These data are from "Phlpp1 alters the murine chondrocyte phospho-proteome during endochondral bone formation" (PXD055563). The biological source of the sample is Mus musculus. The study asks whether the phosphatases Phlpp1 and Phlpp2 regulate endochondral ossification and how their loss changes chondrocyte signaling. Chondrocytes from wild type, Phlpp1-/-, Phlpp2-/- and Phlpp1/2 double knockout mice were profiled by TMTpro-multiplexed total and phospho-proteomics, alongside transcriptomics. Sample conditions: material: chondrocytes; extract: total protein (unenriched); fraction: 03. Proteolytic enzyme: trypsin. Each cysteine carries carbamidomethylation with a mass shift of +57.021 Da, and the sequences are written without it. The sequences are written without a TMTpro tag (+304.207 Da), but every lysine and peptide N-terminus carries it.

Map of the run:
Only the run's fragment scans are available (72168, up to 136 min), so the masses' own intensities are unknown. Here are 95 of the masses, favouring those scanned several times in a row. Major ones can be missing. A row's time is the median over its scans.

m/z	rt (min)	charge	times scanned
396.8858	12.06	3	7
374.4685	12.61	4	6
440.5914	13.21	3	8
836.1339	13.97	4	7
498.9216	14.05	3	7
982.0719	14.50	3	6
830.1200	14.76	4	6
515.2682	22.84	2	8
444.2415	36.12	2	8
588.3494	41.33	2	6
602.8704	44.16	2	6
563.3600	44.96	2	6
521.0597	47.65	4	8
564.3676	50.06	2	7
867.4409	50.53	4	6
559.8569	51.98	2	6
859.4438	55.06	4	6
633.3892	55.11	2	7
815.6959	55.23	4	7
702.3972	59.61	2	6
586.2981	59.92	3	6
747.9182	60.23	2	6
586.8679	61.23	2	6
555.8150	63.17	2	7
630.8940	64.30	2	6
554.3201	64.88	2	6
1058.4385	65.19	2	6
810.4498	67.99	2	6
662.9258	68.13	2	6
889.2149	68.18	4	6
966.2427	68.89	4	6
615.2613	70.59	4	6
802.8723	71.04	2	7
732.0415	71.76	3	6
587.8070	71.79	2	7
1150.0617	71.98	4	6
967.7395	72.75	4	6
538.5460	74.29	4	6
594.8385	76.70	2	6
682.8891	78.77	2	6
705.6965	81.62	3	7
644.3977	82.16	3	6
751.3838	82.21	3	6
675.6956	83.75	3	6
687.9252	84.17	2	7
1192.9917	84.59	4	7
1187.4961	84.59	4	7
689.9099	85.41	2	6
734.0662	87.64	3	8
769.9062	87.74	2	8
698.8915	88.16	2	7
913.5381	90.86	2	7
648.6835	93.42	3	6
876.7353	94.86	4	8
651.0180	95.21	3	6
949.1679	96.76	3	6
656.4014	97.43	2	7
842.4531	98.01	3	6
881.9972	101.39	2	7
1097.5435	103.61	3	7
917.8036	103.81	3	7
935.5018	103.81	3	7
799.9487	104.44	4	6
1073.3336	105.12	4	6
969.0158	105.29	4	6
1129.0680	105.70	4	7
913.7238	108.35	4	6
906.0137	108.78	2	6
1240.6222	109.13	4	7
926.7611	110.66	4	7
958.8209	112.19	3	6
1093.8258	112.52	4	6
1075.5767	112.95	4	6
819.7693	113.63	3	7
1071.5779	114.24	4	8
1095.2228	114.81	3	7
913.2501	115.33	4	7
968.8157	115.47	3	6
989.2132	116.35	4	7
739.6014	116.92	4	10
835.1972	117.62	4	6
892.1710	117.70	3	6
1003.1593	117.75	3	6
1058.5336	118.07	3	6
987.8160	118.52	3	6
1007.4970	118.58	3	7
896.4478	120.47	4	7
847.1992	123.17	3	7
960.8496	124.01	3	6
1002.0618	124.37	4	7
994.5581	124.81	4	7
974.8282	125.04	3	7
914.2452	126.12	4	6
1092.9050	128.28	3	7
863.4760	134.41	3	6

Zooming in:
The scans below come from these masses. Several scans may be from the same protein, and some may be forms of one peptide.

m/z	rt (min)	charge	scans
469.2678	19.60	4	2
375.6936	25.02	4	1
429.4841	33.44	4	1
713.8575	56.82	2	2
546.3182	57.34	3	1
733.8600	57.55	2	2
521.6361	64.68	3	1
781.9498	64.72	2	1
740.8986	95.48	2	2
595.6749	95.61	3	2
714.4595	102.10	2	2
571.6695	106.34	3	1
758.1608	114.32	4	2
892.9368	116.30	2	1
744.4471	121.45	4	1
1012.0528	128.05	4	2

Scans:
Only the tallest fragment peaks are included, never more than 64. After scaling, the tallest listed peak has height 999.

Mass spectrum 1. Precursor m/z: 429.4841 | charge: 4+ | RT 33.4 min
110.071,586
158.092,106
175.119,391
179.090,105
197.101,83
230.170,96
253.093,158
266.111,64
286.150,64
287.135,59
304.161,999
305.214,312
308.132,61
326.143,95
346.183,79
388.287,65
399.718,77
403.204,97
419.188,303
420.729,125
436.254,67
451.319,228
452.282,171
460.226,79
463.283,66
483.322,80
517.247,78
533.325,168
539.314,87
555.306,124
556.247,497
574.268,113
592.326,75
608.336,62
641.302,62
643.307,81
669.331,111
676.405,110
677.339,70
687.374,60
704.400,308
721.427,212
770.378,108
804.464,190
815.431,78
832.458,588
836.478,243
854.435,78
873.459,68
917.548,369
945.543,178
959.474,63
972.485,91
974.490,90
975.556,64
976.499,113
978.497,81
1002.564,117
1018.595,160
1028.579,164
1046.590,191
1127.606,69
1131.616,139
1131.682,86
Interpretation: RNEQLTLHDER (prob. 99%)
Ion assignments: y2 = 304.161 | b4 = 832.458 | Imm-H = 110.071 | y4 = 556.247 | y1 = 175.119 | a5 = 917.548 | cleaved tag = 305.214 | b3 = 704.400 | y3 = 419.188 | b6 = 1046.590 | a4 = 804.464 | b5 = 945.543 | b6-H2O = 1028.579 | a6 = 1018.595 | internal HD = 253.093 | y5 = 669.331 | a3 = 676.405 | y6 = 770.378 | y1-NH3 = 158.092 | b4-NH3 = 815.431 | y2-H2O = 286.150 | b3-NH3 = 687.374 | y2-NH3 = 287.135

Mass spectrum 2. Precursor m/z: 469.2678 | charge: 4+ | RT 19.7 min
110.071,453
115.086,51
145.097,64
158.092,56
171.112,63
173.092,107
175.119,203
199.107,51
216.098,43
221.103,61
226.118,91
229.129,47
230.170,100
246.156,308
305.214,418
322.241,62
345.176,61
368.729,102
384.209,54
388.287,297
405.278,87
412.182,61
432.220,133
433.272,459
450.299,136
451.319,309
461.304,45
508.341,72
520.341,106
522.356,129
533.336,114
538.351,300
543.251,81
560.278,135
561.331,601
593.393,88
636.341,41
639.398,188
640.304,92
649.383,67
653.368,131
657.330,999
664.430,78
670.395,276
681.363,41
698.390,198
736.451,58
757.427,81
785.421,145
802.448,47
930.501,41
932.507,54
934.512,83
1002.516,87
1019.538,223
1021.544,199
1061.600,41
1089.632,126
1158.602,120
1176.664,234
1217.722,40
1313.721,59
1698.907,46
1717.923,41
Interpretation: QQHSKPQGEAR (prob. 99%)
Ion assignments: y6 = 657.330 | b2 = 561.331 | b1 = 433.272 | Imm-H = 110.071 | cleaved tag = 305.214 | y2 = 246.156 | a3 = 670.395 | y8 = 1176.664 | y1 = 175.119 | b3 = 698.390 | b4 = 785.421 | y5 = 560.278 | y4 = 432.220 | y7 = 1089.632 | a2 = 533.336 | internal SK = 520.341 | y6-NH3 = 640.304 | internal PQ = 226.118 | a1 = 405.278 | y5-NH3 = 543.251 | a4 = 757.427 | b6-NH3²⁺ = 649.383 | internal PQGE = 412.182 | y9 = 1313.721 | y1-NH3 = 158.092 | b4-H2O²⁺ = 384.209 | y2-NH3 = 229.129 | b3-NH3 = 681.363 | b5 = 1217.722

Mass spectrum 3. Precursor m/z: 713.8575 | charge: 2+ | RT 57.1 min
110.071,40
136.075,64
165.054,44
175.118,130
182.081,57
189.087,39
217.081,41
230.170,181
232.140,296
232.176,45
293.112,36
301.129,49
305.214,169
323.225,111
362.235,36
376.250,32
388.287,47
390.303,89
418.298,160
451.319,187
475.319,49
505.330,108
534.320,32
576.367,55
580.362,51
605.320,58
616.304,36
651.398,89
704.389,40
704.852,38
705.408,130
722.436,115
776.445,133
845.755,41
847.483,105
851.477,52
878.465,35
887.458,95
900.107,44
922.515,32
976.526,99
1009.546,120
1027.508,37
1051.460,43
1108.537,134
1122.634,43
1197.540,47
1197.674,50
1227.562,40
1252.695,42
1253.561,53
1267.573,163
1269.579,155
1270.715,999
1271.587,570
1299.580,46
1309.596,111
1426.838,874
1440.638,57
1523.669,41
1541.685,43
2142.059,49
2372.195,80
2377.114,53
Interpretation: AGTWGTVCDR (prob. 90%)
Ion assignments: cleaved tag = 305.214 | y1 = 175.118 | y9 = 1051.460 | p-H2O²⁺ = 704.852 | b6 = 878.465 | b1 = 376.250 | b3 = 534.320
Further peaks fit a co-eluting peptide: LSAEAAEK/2 at m/z 713.92, with y1 = 451.319 | b2 = 505.330 | b3 = 576.367 | y2 = 580.362 | y3 = 651.398 | b4 = 705.408 | y4 = 722.436 | b5 = 776.445 | b6 = 847.483 | y5 = 851.477 | y6 = 922.515 | b7 = 976.526 | y7 = 1009.546

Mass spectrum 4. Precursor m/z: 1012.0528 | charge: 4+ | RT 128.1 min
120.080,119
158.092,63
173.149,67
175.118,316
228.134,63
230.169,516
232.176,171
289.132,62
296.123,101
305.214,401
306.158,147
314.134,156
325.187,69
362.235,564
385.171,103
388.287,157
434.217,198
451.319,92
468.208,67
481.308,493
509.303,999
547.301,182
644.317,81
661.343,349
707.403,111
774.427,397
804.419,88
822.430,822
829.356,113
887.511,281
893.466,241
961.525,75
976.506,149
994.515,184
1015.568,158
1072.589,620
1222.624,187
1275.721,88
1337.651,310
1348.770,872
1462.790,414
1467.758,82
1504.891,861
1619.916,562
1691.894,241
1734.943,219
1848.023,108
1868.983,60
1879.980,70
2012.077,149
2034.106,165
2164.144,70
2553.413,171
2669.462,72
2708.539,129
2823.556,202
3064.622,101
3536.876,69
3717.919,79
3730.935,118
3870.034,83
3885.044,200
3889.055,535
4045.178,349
Interpretation: GFPTDATLDDIKEWLDDKGQILNIQMR (prob. 99%)
Ion assignments: b2 = 509.303 | y10 = 1504.891 | b5 = 822.430 | y9 = 1072.589 | b1 = 362.235 | y11 = 1619.916 | a2 = 481.308 | cleaved tag = 305.214 | y6 = 774.427 | y5 = 661.343 | p = 4045.178 | y1 = 175.118 | b10 = 1337.651 | y7 = 887.511 | b6 = 893.466 | y12 = 1734.943 | y18 = 2823.556 | y3 = 434.217 | b9 = 1222.624 | b7 = 994.515 | y4 = 547.301 | y14 = 2034.106 | y8 = 1015.568 | internal PTD = 314.134 | b13 = 2012.077 | b7-H2O = 976.506 | y2 = 306.158 | y17 = 2708.539 | Imm-F = 120.080 | b4 = 707.403 | y13 = 1848.023 | internal PTDA = 385.171 | internal PTD-H2O = 296.123 | b5-H2O = 804.419 | y5-NH3 = 644.317 | y25 = 3536.876 | internal LN = 228.134 | y1-NH3 = 158.092 | y2-NH3 = 289.132

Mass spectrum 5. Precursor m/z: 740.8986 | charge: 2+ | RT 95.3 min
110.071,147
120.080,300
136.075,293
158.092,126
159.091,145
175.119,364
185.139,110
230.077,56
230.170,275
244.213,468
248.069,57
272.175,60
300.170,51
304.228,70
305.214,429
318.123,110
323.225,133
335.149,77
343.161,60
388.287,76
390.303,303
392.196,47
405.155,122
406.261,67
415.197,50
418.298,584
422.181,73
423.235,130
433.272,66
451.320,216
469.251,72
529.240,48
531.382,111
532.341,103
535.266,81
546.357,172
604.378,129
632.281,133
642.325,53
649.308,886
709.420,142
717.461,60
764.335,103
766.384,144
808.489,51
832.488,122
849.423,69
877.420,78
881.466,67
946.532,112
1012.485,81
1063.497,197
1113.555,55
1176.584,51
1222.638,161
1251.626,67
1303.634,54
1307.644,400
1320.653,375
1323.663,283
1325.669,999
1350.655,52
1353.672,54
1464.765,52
Interpretation: IWLDNLSCR (prob. 99%)
Ion assignments: y5 = 649.308 | b1 = 418.298 | cleaved tag = 305.214 | y1 = 175.119 | a1 = 390.303 | y8 = 1063.497 | Imm-W = 159.091 | y5-NH3 = 632.281 | b2 = 604.378 | y1-NH3 = 158.092 | b4 = 832.488 | y3-NH3 = 405.155 | b5 = 946.532 | y2-NH3 = 318.123 | y6 = 764.335 | y4 = 535.266 | y7 = 877.420 | y2 = 335.149 | y3 = 422.181 | internal LDN = 343.161 | b3 = 717.461 | internal WLD = 415.197 | internal WLDN = 529.240

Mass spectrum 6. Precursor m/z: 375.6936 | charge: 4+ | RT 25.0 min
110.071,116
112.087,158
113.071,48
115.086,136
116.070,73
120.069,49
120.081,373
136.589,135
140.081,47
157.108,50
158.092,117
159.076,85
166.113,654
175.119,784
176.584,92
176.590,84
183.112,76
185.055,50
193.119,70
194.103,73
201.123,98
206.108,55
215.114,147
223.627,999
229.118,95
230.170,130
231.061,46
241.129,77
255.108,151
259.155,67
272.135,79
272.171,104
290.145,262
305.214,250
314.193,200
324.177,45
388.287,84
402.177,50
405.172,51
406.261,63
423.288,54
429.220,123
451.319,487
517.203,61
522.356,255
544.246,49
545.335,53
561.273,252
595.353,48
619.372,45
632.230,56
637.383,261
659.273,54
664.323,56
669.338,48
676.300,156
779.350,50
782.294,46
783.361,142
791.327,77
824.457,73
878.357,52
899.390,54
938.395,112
Interpretation: TRFDDDDRR (prob. 99%)
Ion assignments: y3²⁺ = 223.627 | y1 = 175.119 | y2²⁺ = 166.113 | Imm-F = 120.081 | y4 = 561.273 | cleaved tag = 305.214 | y2-NH3 = 314.193 | Imm-R-NH3 = 112.087 | y5 = 676.300 | y3-NH3²⁺ = 215.114 | y3-NH3 = 429.220 | y1-NH3 = 158.092 | y7 = 938.395 | y4-H2O²⁺ = 272.135 | y6 = 791.327 | b4 = 824.457 | b1 = 406.261 | y5-NH3 = 659.273 | b2-NH3 = 545.335 | y1-H2O = 157.108 | y4-NH3 = 544.246 | internal DD = 231.061

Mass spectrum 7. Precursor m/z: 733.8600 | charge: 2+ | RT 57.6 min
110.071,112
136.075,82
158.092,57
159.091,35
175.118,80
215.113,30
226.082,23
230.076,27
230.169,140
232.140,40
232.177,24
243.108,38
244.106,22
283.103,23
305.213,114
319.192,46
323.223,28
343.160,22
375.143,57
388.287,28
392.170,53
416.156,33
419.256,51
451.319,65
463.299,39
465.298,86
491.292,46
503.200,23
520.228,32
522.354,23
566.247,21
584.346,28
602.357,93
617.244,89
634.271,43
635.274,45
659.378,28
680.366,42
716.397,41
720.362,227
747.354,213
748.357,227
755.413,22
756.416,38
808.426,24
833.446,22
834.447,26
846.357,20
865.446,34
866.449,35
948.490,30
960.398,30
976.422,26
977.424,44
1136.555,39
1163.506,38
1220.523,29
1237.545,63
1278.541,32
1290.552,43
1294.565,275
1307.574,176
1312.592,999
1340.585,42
Interpretation: WNDINQCGR (prob. 99%)
Ion assignments: b3 = 720.362 | y6 = 747.354 | cleaved tag = 305.213 | y5-NH3 = 617.244 | y1 = 175.118 | y1-NH3 = 158.092 | y3-NH3 = 375.143 | y3 = 392.170 | b1 = 491.292 | y5 = 634.271 | y2 = 232.140 | a1 = 463.299 | Imm-W = 159.091 | y4 = 520.228 | y2-NH3 = 215.113 | y8 = 976.422 | y4-NH3 = 503.200 | b4 = 833.446 | internal NDI = 343.160

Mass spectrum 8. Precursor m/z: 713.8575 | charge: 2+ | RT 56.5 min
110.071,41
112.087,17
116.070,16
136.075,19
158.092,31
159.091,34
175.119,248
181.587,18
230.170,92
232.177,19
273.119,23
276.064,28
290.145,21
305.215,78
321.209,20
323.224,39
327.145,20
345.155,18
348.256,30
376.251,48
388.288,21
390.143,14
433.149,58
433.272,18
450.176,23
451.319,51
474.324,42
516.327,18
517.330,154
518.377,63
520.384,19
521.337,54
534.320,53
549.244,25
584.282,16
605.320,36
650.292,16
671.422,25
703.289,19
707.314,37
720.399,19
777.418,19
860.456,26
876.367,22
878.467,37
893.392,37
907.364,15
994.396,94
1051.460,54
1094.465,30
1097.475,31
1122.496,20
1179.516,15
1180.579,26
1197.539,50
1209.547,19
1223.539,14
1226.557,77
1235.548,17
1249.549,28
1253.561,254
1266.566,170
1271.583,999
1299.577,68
Same precursor as scan 3. Recurring here: scan 3's b1, b3, b6, y1 and y9.
Interpretation: AGTWGTVCDR (prob. 99%)
Ion assignments: y1 = 175.119 | cleaved tag = 305.215 | y3-NH3 = 433.149 | y9 = 1051.460 | b3 = 534.320 | b1 = 376.251 | y6 = 707.314 | y7 = 893.392 | b6 = 878.467 | Imm-W = 159.091 | y1-NH3 = 158.092 | a1 = 348.256 | b6-H2O = 860.456 | y4 = 549.244 | y3 = 450.176 | y2-NH3 = 273.119 | y7-NH3 = 876.367 | y2 = 290.145 | b5 = 777.418 | b4 = 720.399 | b2 = 433.272 | y6-H2O²⁺ = 345.155 | Imm-R-NH3 = 112.087 | y5 = 650.292

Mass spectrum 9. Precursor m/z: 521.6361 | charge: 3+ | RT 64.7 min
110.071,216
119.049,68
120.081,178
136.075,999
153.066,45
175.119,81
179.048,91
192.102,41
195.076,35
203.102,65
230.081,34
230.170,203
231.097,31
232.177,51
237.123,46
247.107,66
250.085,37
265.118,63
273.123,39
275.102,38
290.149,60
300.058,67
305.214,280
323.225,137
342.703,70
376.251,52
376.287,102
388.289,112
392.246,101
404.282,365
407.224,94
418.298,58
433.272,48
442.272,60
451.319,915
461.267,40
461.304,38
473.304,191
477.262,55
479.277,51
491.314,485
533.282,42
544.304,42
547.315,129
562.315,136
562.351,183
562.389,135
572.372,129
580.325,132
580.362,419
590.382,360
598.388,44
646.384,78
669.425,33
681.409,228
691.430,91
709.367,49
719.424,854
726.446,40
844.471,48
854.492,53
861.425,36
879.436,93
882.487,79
Interpretation: VSVEYTEK (prob. 99%)
Ion assignments: Imm-Y = 136.075 | y1 = 451.319 | b4 = 719.424 | b2 = 491.314 | y2 = 580.362 | b1 = 404.282 | b3 = 590.382 | cleaved tag = 305.214 | y3 = 681.409 | b2-H2O = 473.304 | y2-H2O = 562.351 | a3 = 562.389 | b3-H2O = 572.372 | a1 = 376.287 | a4 = 691.430 | b5 = 882.487 | internal YT-H2O = 247.107 | internal TE-CO = 203.102 | internal YT = 265.118 | a5 = 854.492 | y4 = 844.471 | internal YT-CO = 237.123 | internal TE = 231.097

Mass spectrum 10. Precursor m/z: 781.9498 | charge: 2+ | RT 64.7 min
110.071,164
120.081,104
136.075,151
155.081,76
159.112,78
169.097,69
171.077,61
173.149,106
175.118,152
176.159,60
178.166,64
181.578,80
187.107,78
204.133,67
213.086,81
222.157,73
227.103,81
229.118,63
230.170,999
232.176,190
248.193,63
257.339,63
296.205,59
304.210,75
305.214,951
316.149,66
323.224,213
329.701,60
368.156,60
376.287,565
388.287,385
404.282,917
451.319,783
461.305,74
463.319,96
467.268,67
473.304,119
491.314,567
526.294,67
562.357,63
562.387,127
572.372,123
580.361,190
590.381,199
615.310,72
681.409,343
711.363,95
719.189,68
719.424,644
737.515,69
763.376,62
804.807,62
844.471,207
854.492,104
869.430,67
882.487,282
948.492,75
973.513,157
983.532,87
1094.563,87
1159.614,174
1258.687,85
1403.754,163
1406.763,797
The same neutral mass as scan 9, in a different charge state and at about the same time. Recurring here: scan 9's b2, b3, b4, b5, y1, y2, y3 and y4.
Interpretation: VSVEYTEK (prob. 99%)
Ion assignments: cleaved tag = 305.214 | b1 = 404.282 | y1 = 451.319 | b4 = 719.424 | b2 = 491.314 | a1 = 376.287 | y3 = 681.409 | b5 = 882.487 | y4 = 844.471 | b3 = 590.381 | y2 = 580.361 | y7 = 1159.614 | y5 = 973.513 | Imm-Y = 136.075 | a3 = 562.387 | b3-H2O = 572.372 | b2-H2O = 473.304 | a5 = 854.492 | a2 = 463.319 | b6 = 983.532 | b7-H2O = 1094.563 | internal SV = 187.107 | internal SV-CO = 159.112 | internal SV-H2O = 169.097 | internal SVE = 316.149 | internal VE = 229.118

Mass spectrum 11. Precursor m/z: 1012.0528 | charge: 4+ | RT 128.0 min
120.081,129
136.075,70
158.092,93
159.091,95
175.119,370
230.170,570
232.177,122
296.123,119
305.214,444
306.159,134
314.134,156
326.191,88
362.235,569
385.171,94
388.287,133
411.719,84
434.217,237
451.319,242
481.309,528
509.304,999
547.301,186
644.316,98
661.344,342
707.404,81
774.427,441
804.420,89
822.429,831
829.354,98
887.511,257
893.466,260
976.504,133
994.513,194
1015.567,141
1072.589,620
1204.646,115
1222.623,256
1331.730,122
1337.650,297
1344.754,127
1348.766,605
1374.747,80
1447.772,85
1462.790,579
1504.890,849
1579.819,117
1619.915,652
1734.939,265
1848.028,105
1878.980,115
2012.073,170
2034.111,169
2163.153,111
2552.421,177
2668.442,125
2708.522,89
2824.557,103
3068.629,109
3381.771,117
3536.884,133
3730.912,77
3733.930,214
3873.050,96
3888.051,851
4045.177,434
Same precursor as scan 4 and at about the same time. The peaks in common include that scan's y9, y10, y11, y12, y13, y14, y17 and y25.
Interpretation: GFPTDATLDDIKEWLDDKGQILNIQMR (prob. 99%)
Ion assignments: b2 = 509.304 | y10 = 1504.890 | b5 = 822.429 | y11 = 1619.915 | y9 = 1072.589 | b1 = 362.235 | a2 = 481.309 | cleaved tag = 305.214 | y6 = 774.427 | p = 4045.177 | y1 = 175.119 | y5 = 661.344 | b10 = 1337.650 | y12 = 1734.939 | b6 = 893.466 | y7 = 887.511 | b9 = 1222.623 | y3 = 434.217 | b7 = 994.513 | y4 = 547.301 | b13 = 2012.073 | y14 = 2034.111 | internal PTD = 314.134 | y8 = 1015.567 | y2 = 306.159 | b7-H2O = 976.504 | y25 = 3536.884 | Imm-F = 120.081 | internal PTD-H2O = 296.123 | y15 = 2163.153 | y13 = 1848.028 | y5-NH3 = 644.316 | Imm-W = 159.091 | internal PTDA = 385.171 | y1-NH3 = 158.092 | b5-H2O = 804.420 | y17 = 2708.522 | b4 = 707.404

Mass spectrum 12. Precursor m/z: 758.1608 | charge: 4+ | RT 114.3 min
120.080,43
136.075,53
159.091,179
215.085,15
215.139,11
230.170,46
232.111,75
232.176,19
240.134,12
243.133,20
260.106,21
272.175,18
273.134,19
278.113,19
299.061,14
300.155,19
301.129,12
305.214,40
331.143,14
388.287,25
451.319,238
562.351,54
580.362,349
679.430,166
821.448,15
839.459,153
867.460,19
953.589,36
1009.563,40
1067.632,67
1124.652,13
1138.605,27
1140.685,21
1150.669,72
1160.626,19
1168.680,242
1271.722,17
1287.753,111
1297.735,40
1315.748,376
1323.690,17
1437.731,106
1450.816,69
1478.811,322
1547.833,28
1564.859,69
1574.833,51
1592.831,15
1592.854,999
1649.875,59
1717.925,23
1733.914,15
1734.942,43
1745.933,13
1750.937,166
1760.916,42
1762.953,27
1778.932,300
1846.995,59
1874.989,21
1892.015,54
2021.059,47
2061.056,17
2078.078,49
Interpretation: SKENTFYNWLEGLCVEK (prob. 99%)
Ion assignments: b8 = 1592.854 | b6 = 1315.748 | y2 = 580.362 | b7 = 1478.811 | b9 = 1778.932 | b5 = 1168.680 | y1 = 451.319 | Imm-W = 159.091 | y3 = 679.430 | a9 = 1750.937 | y4 = 839.459 | a6 = 1287.753 | internal CV-CO = 232.111 | b5-H2O = 1150.669 | a7 = 1450.816 | a8 = 1564.859 | b4 = 1067.632 | y2-H2O = 562.351 | b10 = 1892.015 | Imm-Y = 136.075 | b8-H2O = 1574.833 | b12 = 2078.078 | b11 = 2021.059 | Imm-F = 120.080 | b9-H2O = 1760.916 | b6-H2O = 1297.735 | cleaved tag = 305.214 | y6 = 1009.563 | b3 = 953.589 | y7 = 1138.605 | b10-NH3 = 1874.989 | a5 = 1140.685 | internal CV = 260.106 | internal LE = 243.133 | internal NW-CO = 273.134 | internal LEG = 300.155 | internal YN = 278.113 | b12-NH3 = 2061.056 | y4-H2O = 821.448 | internal GLC = 331.143 | internal NW = 301.129 | internal LE-CO = 215.139

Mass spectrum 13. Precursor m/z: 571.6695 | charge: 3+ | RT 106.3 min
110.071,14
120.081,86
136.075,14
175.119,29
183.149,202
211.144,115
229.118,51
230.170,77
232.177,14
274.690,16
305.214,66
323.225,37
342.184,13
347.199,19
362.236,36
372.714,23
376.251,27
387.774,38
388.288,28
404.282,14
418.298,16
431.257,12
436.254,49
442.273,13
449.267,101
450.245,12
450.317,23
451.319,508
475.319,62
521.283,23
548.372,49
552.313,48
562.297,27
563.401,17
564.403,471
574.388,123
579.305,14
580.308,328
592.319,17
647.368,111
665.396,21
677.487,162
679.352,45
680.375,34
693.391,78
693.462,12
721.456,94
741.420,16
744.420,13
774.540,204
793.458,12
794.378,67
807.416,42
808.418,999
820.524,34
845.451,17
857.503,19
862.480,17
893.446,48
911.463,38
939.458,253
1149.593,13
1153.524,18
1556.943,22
Interpretation: GSMIDMPLLK (prob. 99%)
Ion assignments: b5 = 808.418 | y1 = 451.319 | y2 = 564.403 | b3 = 580.308 | b6 = 939.458 | y4 = 774.540 | internal PL-CO = 183.149 | y3 = 677.487 | internal PL = 211.144 | b2 = 449.267 | b4 = 693.391 | cleaved tag = 305.214 | internal ID = 229.118 | a3 = 552.313 | y4²⁺ = 387.774 | a6 = 911.463 | b1 = 362.236 | b3-H2O = 562.297 | a4 = 665.396 | internal MPL = 342.184 | b8 = 1149.593 | b2-H2O = 431.257

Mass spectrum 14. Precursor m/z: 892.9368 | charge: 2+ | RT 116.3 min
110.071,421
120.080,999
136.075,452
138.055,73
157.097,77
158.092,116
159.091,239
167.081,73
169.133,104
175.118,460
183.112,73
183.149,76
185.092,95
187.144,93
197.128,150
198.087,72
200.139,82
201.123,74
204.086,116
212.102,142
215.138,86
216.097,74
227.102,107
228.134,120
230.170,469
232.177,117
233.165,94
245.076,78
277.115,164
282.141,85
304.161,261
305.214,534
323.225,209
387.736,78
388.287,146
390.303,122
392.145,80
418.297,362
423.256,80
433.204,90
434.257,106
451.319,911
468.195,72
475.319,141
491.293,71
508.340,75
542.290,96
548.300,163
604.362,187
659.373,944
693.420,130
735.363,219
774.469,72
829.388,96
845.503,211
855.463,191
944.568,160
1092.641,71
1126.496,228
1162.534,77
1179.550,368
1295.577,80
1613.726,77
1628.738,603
Interpretation: WDEFEDLLEER (prob. 99%)
Ion assignments: Imm-F = 120.080 | y5 = 659.373 | cleaved tag = 305.214 | y1 = 175.118 | y9 = 1179.550 | y2 = 304.161 | Imm-W = 159.091 | b6 = 1126.496 | b3 = 735.363 | y1-NH3 = 158.092 | y3 = 433.204 | internal DEF = 392.145 | b1 = 491.293

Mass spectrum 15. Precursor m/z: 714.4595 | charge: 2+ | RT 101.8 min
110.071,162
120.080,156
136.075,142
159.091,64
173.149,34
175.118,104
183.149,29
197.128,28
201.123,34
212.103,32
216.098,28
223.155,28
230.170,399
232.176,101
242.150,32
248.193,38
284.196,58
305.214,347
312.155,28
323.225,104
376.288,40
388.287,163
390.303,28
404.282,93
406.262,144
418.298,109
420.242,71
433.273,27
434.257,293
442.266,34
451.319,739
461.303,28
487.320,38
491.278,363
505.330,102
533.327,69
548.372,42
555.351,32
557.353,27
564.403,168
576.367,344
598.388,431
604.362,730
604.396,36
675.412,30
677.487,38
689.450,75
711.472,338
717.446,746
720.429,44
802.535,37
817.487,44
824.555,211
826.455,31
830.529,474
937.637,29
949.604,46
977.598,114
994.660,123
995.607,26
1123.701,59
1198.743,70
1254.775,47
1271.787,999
Interpretation: EGIILFK (prob. 99%)
Ion assignments: b4 = 717.446 | y1 = 451.319 | b3 = 604.362 | b5 = 830.529 | y2 = 598.388 | b2 = 491.278 | cleaved tag = 305.214 | a3 = 576.367 | y3 = 711.472 | b1 = 434.257 | y4 = 824.555 | Imm-F = 120.080 | a1 = 406.262 | y6 = 994.660 | b6 = 977.598 | a4 = 689.450 | internal GII = 284.196 | a6 = 949.604 | a5 = 802.535 | y5 = 937.637

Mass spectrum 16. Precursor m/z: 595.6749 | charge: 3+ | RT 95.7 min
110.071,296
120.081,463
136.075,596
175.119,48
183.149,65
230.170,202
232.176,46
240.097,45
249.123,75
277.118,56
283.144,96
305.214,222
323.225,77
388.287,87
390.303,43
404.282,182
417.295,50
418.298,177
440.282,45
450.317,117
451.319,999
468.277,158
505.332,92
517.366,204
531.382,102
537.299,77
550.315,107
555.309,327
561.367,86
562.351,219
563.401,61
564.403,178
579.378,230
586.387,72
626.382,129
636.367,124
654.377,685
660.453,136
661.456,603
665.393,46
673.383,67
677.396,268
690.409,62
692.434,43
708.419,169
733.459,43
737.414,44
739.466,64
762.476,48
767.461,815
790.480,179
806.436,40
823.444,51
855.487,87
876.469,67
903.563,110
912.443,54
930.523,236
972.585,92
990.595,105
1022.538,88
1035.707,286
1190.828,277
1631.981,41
Interpretation: YSVLYFEQK (prob. 99%)
Ion assignments: y1 = 451.319 | b4 = 767.461 | b3 = 654.377 | Imm-Y = 136.075 | Imm-F = 120.081 | b2 = 555.309 | b5 = 930.523 | y2 = 579.378 | cleaved tag = 305.214 | y2-NH3 = 562.351 | y3 = 708.419 | b1 = 468.277 | a3 = 626.382 | b3-H2O = 636.367 | y4 = 855.487 | y2-H2O = 561.367 | b2-H2O = 537.299 | internal FE-CO = 249.123 | a4 = 739.466 | y3-H2O = 690.409 | internal FE = 277.118 | a1 = 440.282

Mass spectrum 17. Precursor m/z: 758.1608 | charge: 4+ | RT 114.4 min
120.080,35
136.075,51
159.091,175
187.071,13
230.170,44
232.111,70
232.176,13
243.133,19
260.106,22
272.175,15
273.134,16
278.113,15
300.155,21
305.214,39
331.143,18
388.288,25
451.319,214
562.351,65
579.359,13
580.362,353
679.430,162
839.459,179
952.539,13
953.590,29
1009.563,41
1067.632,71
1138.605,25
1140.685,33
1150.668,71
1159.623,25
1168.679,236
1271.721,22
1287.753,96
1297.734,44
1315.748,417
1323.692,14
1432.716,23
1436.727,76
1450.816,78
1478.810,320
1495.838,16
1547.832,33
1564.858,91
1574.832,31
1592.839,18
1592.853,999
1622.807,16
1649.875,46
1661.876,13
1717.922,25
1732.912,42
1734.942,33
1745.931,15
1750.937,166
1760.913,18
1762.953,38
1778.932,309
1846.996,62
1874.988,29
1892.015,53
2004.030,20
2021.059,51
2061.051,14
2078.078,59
Same precursor as scan 12 and at about the same time. The peaks in common include that scan's b11, b12, y1, y2, y3, y4, y6 and y7.
Interpretation: SKENTFYNWLEGLCVEK (prob. 99%)
Ion assignments: b8 = 1592.853 | b6 = 1315.748 | y2 = 580.362 | b7 = 1478.810 | b9 = 1778.932 | b5 = 1168.679 | y1 = 451.319 | y4 = 839.459 | Imm-W = 159.091 | a9 = 1750.937 | y3 = 679.430 | a6 = 1287.753 | a8 = 1564.858 | a7 = 1450.816 | b4 = 1067.632 | b5-H2O = 1150.668 | internal CV-CO = 232.111 | y2-H2O = 562.351 | b12 = 2078.078 | b10 = 1892.015 | Imm-Y = 136.075 | b11 = 2021.059 | b6-H2O = 1297.734 | y6 = 1009.563 | cleaved tag = 305.214 | Imm-F = 120.080 | a5 = 1140.685 | b8-H2O = 1574.832 | b10-NH3 = 1874.988 | b3 = 953.590 | y7 = 1138.605 | internal CV = 260.106 | internal LEG = 300.155 | b11-NH3 = 2004.030 | internal LE = 243.133 | b9-H2O = 1760.913 | internal GLC = 331.143 | internal YN = 278.113 | b12-NH3 = 2061.051 | y5 = 952.539 | internal EG = 187.071

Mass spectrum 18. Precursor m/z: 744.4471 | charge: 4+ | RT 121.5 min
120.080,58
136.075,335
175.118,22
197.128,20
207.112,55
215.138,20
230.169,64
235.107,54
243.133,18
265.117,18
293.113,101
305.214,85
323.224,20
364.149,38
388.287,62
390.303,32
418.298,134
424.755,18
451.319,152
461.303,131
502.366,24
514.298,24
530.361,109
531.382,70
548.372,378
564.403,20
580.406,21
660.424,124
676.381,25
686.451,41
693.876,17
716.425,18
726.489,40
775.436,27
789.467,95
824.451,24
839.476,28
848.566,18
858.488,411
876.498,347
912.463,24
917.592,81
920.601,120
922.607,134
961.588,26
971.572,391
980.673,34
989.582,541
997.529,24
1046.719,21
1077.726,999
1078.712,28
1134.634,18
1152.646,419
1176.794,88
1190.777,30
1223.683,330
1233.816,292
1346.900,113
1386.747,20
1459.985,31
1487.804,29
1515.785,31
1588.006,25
Interpretation: ILEESLYAYEILGVPKPK (prob. 99%)
Ion assignments: y4 = 1077.726 | b6 = 989.582 | b7 = 1152.646 | b5-H2O = 858.488 | b6-H2O = 971.572 | y2 = 548.372 | b5 = 876.498 | Imm-Y = 136.075 | b8 = 1223.683 | y6 = 1233.816 | y1 = 451.319 | b1 = 418.298 | b3 = 660.424 | y7 = 1346.900 | y2-H2O = 530.361 | internal YE = 293.113 | b4 = 789.467 | y5 = 1176.794 | cleaved tag = 305.214 | b2 = 531.382 | internal YA-CO = 207.112 | internal YA = 235.107 | internal GVPK = 686.451 | internal AYE = 364.149 | y3 = 980.673 | a1 = 390.303 | y8 = 1459.985 | b10 = 1515.785 | a6 = 961.588 | b9 = 1386.747 | internal VP = 197.128 | internal LE-CO = 215.138 | internal LE = 243.133 | b7-H2O = 1134.634 | internal YE-CO = 265.117

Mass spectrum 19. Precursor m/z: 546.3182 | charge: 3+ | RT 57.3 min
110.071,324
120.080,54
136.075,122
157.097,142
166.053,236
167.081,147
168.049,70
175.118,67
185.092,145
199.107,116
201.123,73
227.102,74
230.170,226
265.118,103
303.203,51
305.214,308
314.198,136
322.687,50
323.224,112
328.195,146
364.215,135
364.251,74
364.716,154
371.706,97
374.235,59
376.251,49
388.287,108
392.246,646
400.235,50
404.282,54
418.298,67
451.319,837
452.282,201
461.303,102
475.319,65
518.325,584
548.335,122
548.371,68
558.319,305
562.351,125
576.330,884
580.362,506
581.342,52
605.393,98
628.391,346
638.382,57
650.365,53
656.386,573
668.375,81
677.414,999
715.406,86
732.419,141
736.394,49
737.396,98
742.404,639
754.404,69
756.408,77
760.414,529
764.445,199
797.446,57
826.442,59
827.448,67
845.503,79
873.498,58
Interpretation: SPSPSISPEK (prob. 99%)
Ion assignments: y3 = 677.414 | b3 = 576.330 | y1 = 451.319 | b1 = 392.246 | b5-H2O = 742.404 | b5 = 760.414 | y2 = 580.362 | cleaved tag = 305.214 | b3-H2O = 558.319 | y4 = 764.445 | internal PS-H2O = 167.081 | internal PS = 185.092 | internal PS-CO = 157.097 | a5 = 732.419 | y2-H2O = 562.351 | a3 = 548.335 | internal PE-CO = 199.107 | a2 = 461.303 | a6 = 845.503 | a1 = 364.251 | internal PE = 227.102 | internal SI = 201.123 | b6 = 873.498

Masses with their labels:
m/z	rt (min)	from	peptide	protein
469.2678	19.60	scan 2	QQHSKPQGEAR	Loxl3
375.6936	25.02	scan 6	TRFDDDDRR	Ssb
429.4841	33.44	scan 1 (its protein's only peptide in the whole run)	RNEQLTLHDER	Ltv1 (rests on one peptide)
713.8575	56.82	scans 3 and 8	AGTWGTVCDR	Loxl3
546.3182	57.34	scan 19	SPSPSISPEK	Loxl3
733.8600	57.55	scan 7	WNDINQCGR	Ero1a
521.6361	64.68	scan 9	VSVEYTEK	Emg1
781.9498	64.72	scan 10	VSVEYTEK	Emg1
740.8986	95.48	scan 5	IWLDNLSCR	Loxl3
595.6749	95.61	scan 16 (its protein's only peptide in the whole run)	YSVLYFEQK	Prcp (rests on one peptide)
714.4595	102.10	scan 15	EGIILFK	Ssb
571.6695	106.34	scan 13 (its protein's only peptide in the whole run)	GSMIDMPLLK	Clybl (rests on one peptide)
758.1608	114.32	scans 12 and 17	SKENTFYNWLEGLCVEK	Ero1a
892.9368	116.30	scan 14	WDEFEDLLEER	Gnpat
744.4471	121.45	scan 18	ILEESLYAYEILGVPKPK	Gnpat
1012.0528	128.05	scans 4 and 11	GFPTDATLDDIKEWLDDKGQILNIQMR	Ssb

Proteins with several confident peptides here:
- Scans 2, 3, 5, 8 and 19: 4 peptides of Lysyl oxidase homolog 3 (Loxl3, Q9Z175). These scans cover residues 27-36, 108-116, 297-307 and 326-335 of its 754 residues.
- Scans 4, 6, 11 and 15: 3 peptides of Lupus La protein homolog (Ssb, P32067). These scans cover residues 117-143, 269-275 and 377-385 of its 415 residues.
- Scans 7, 12 and 17: 2 peptides of ERO1-like protein alpha (Ero1a, Q8R180). These scans cover residues 88-96 and 224-240 of its 464 residues.
- Scans 14 and 18: 2 peptides of Dihydroxyacetone phosphate acyltransferase (Gnpat, P98192). These scans cover residues 31-41 and 286-303 of its 678 residues.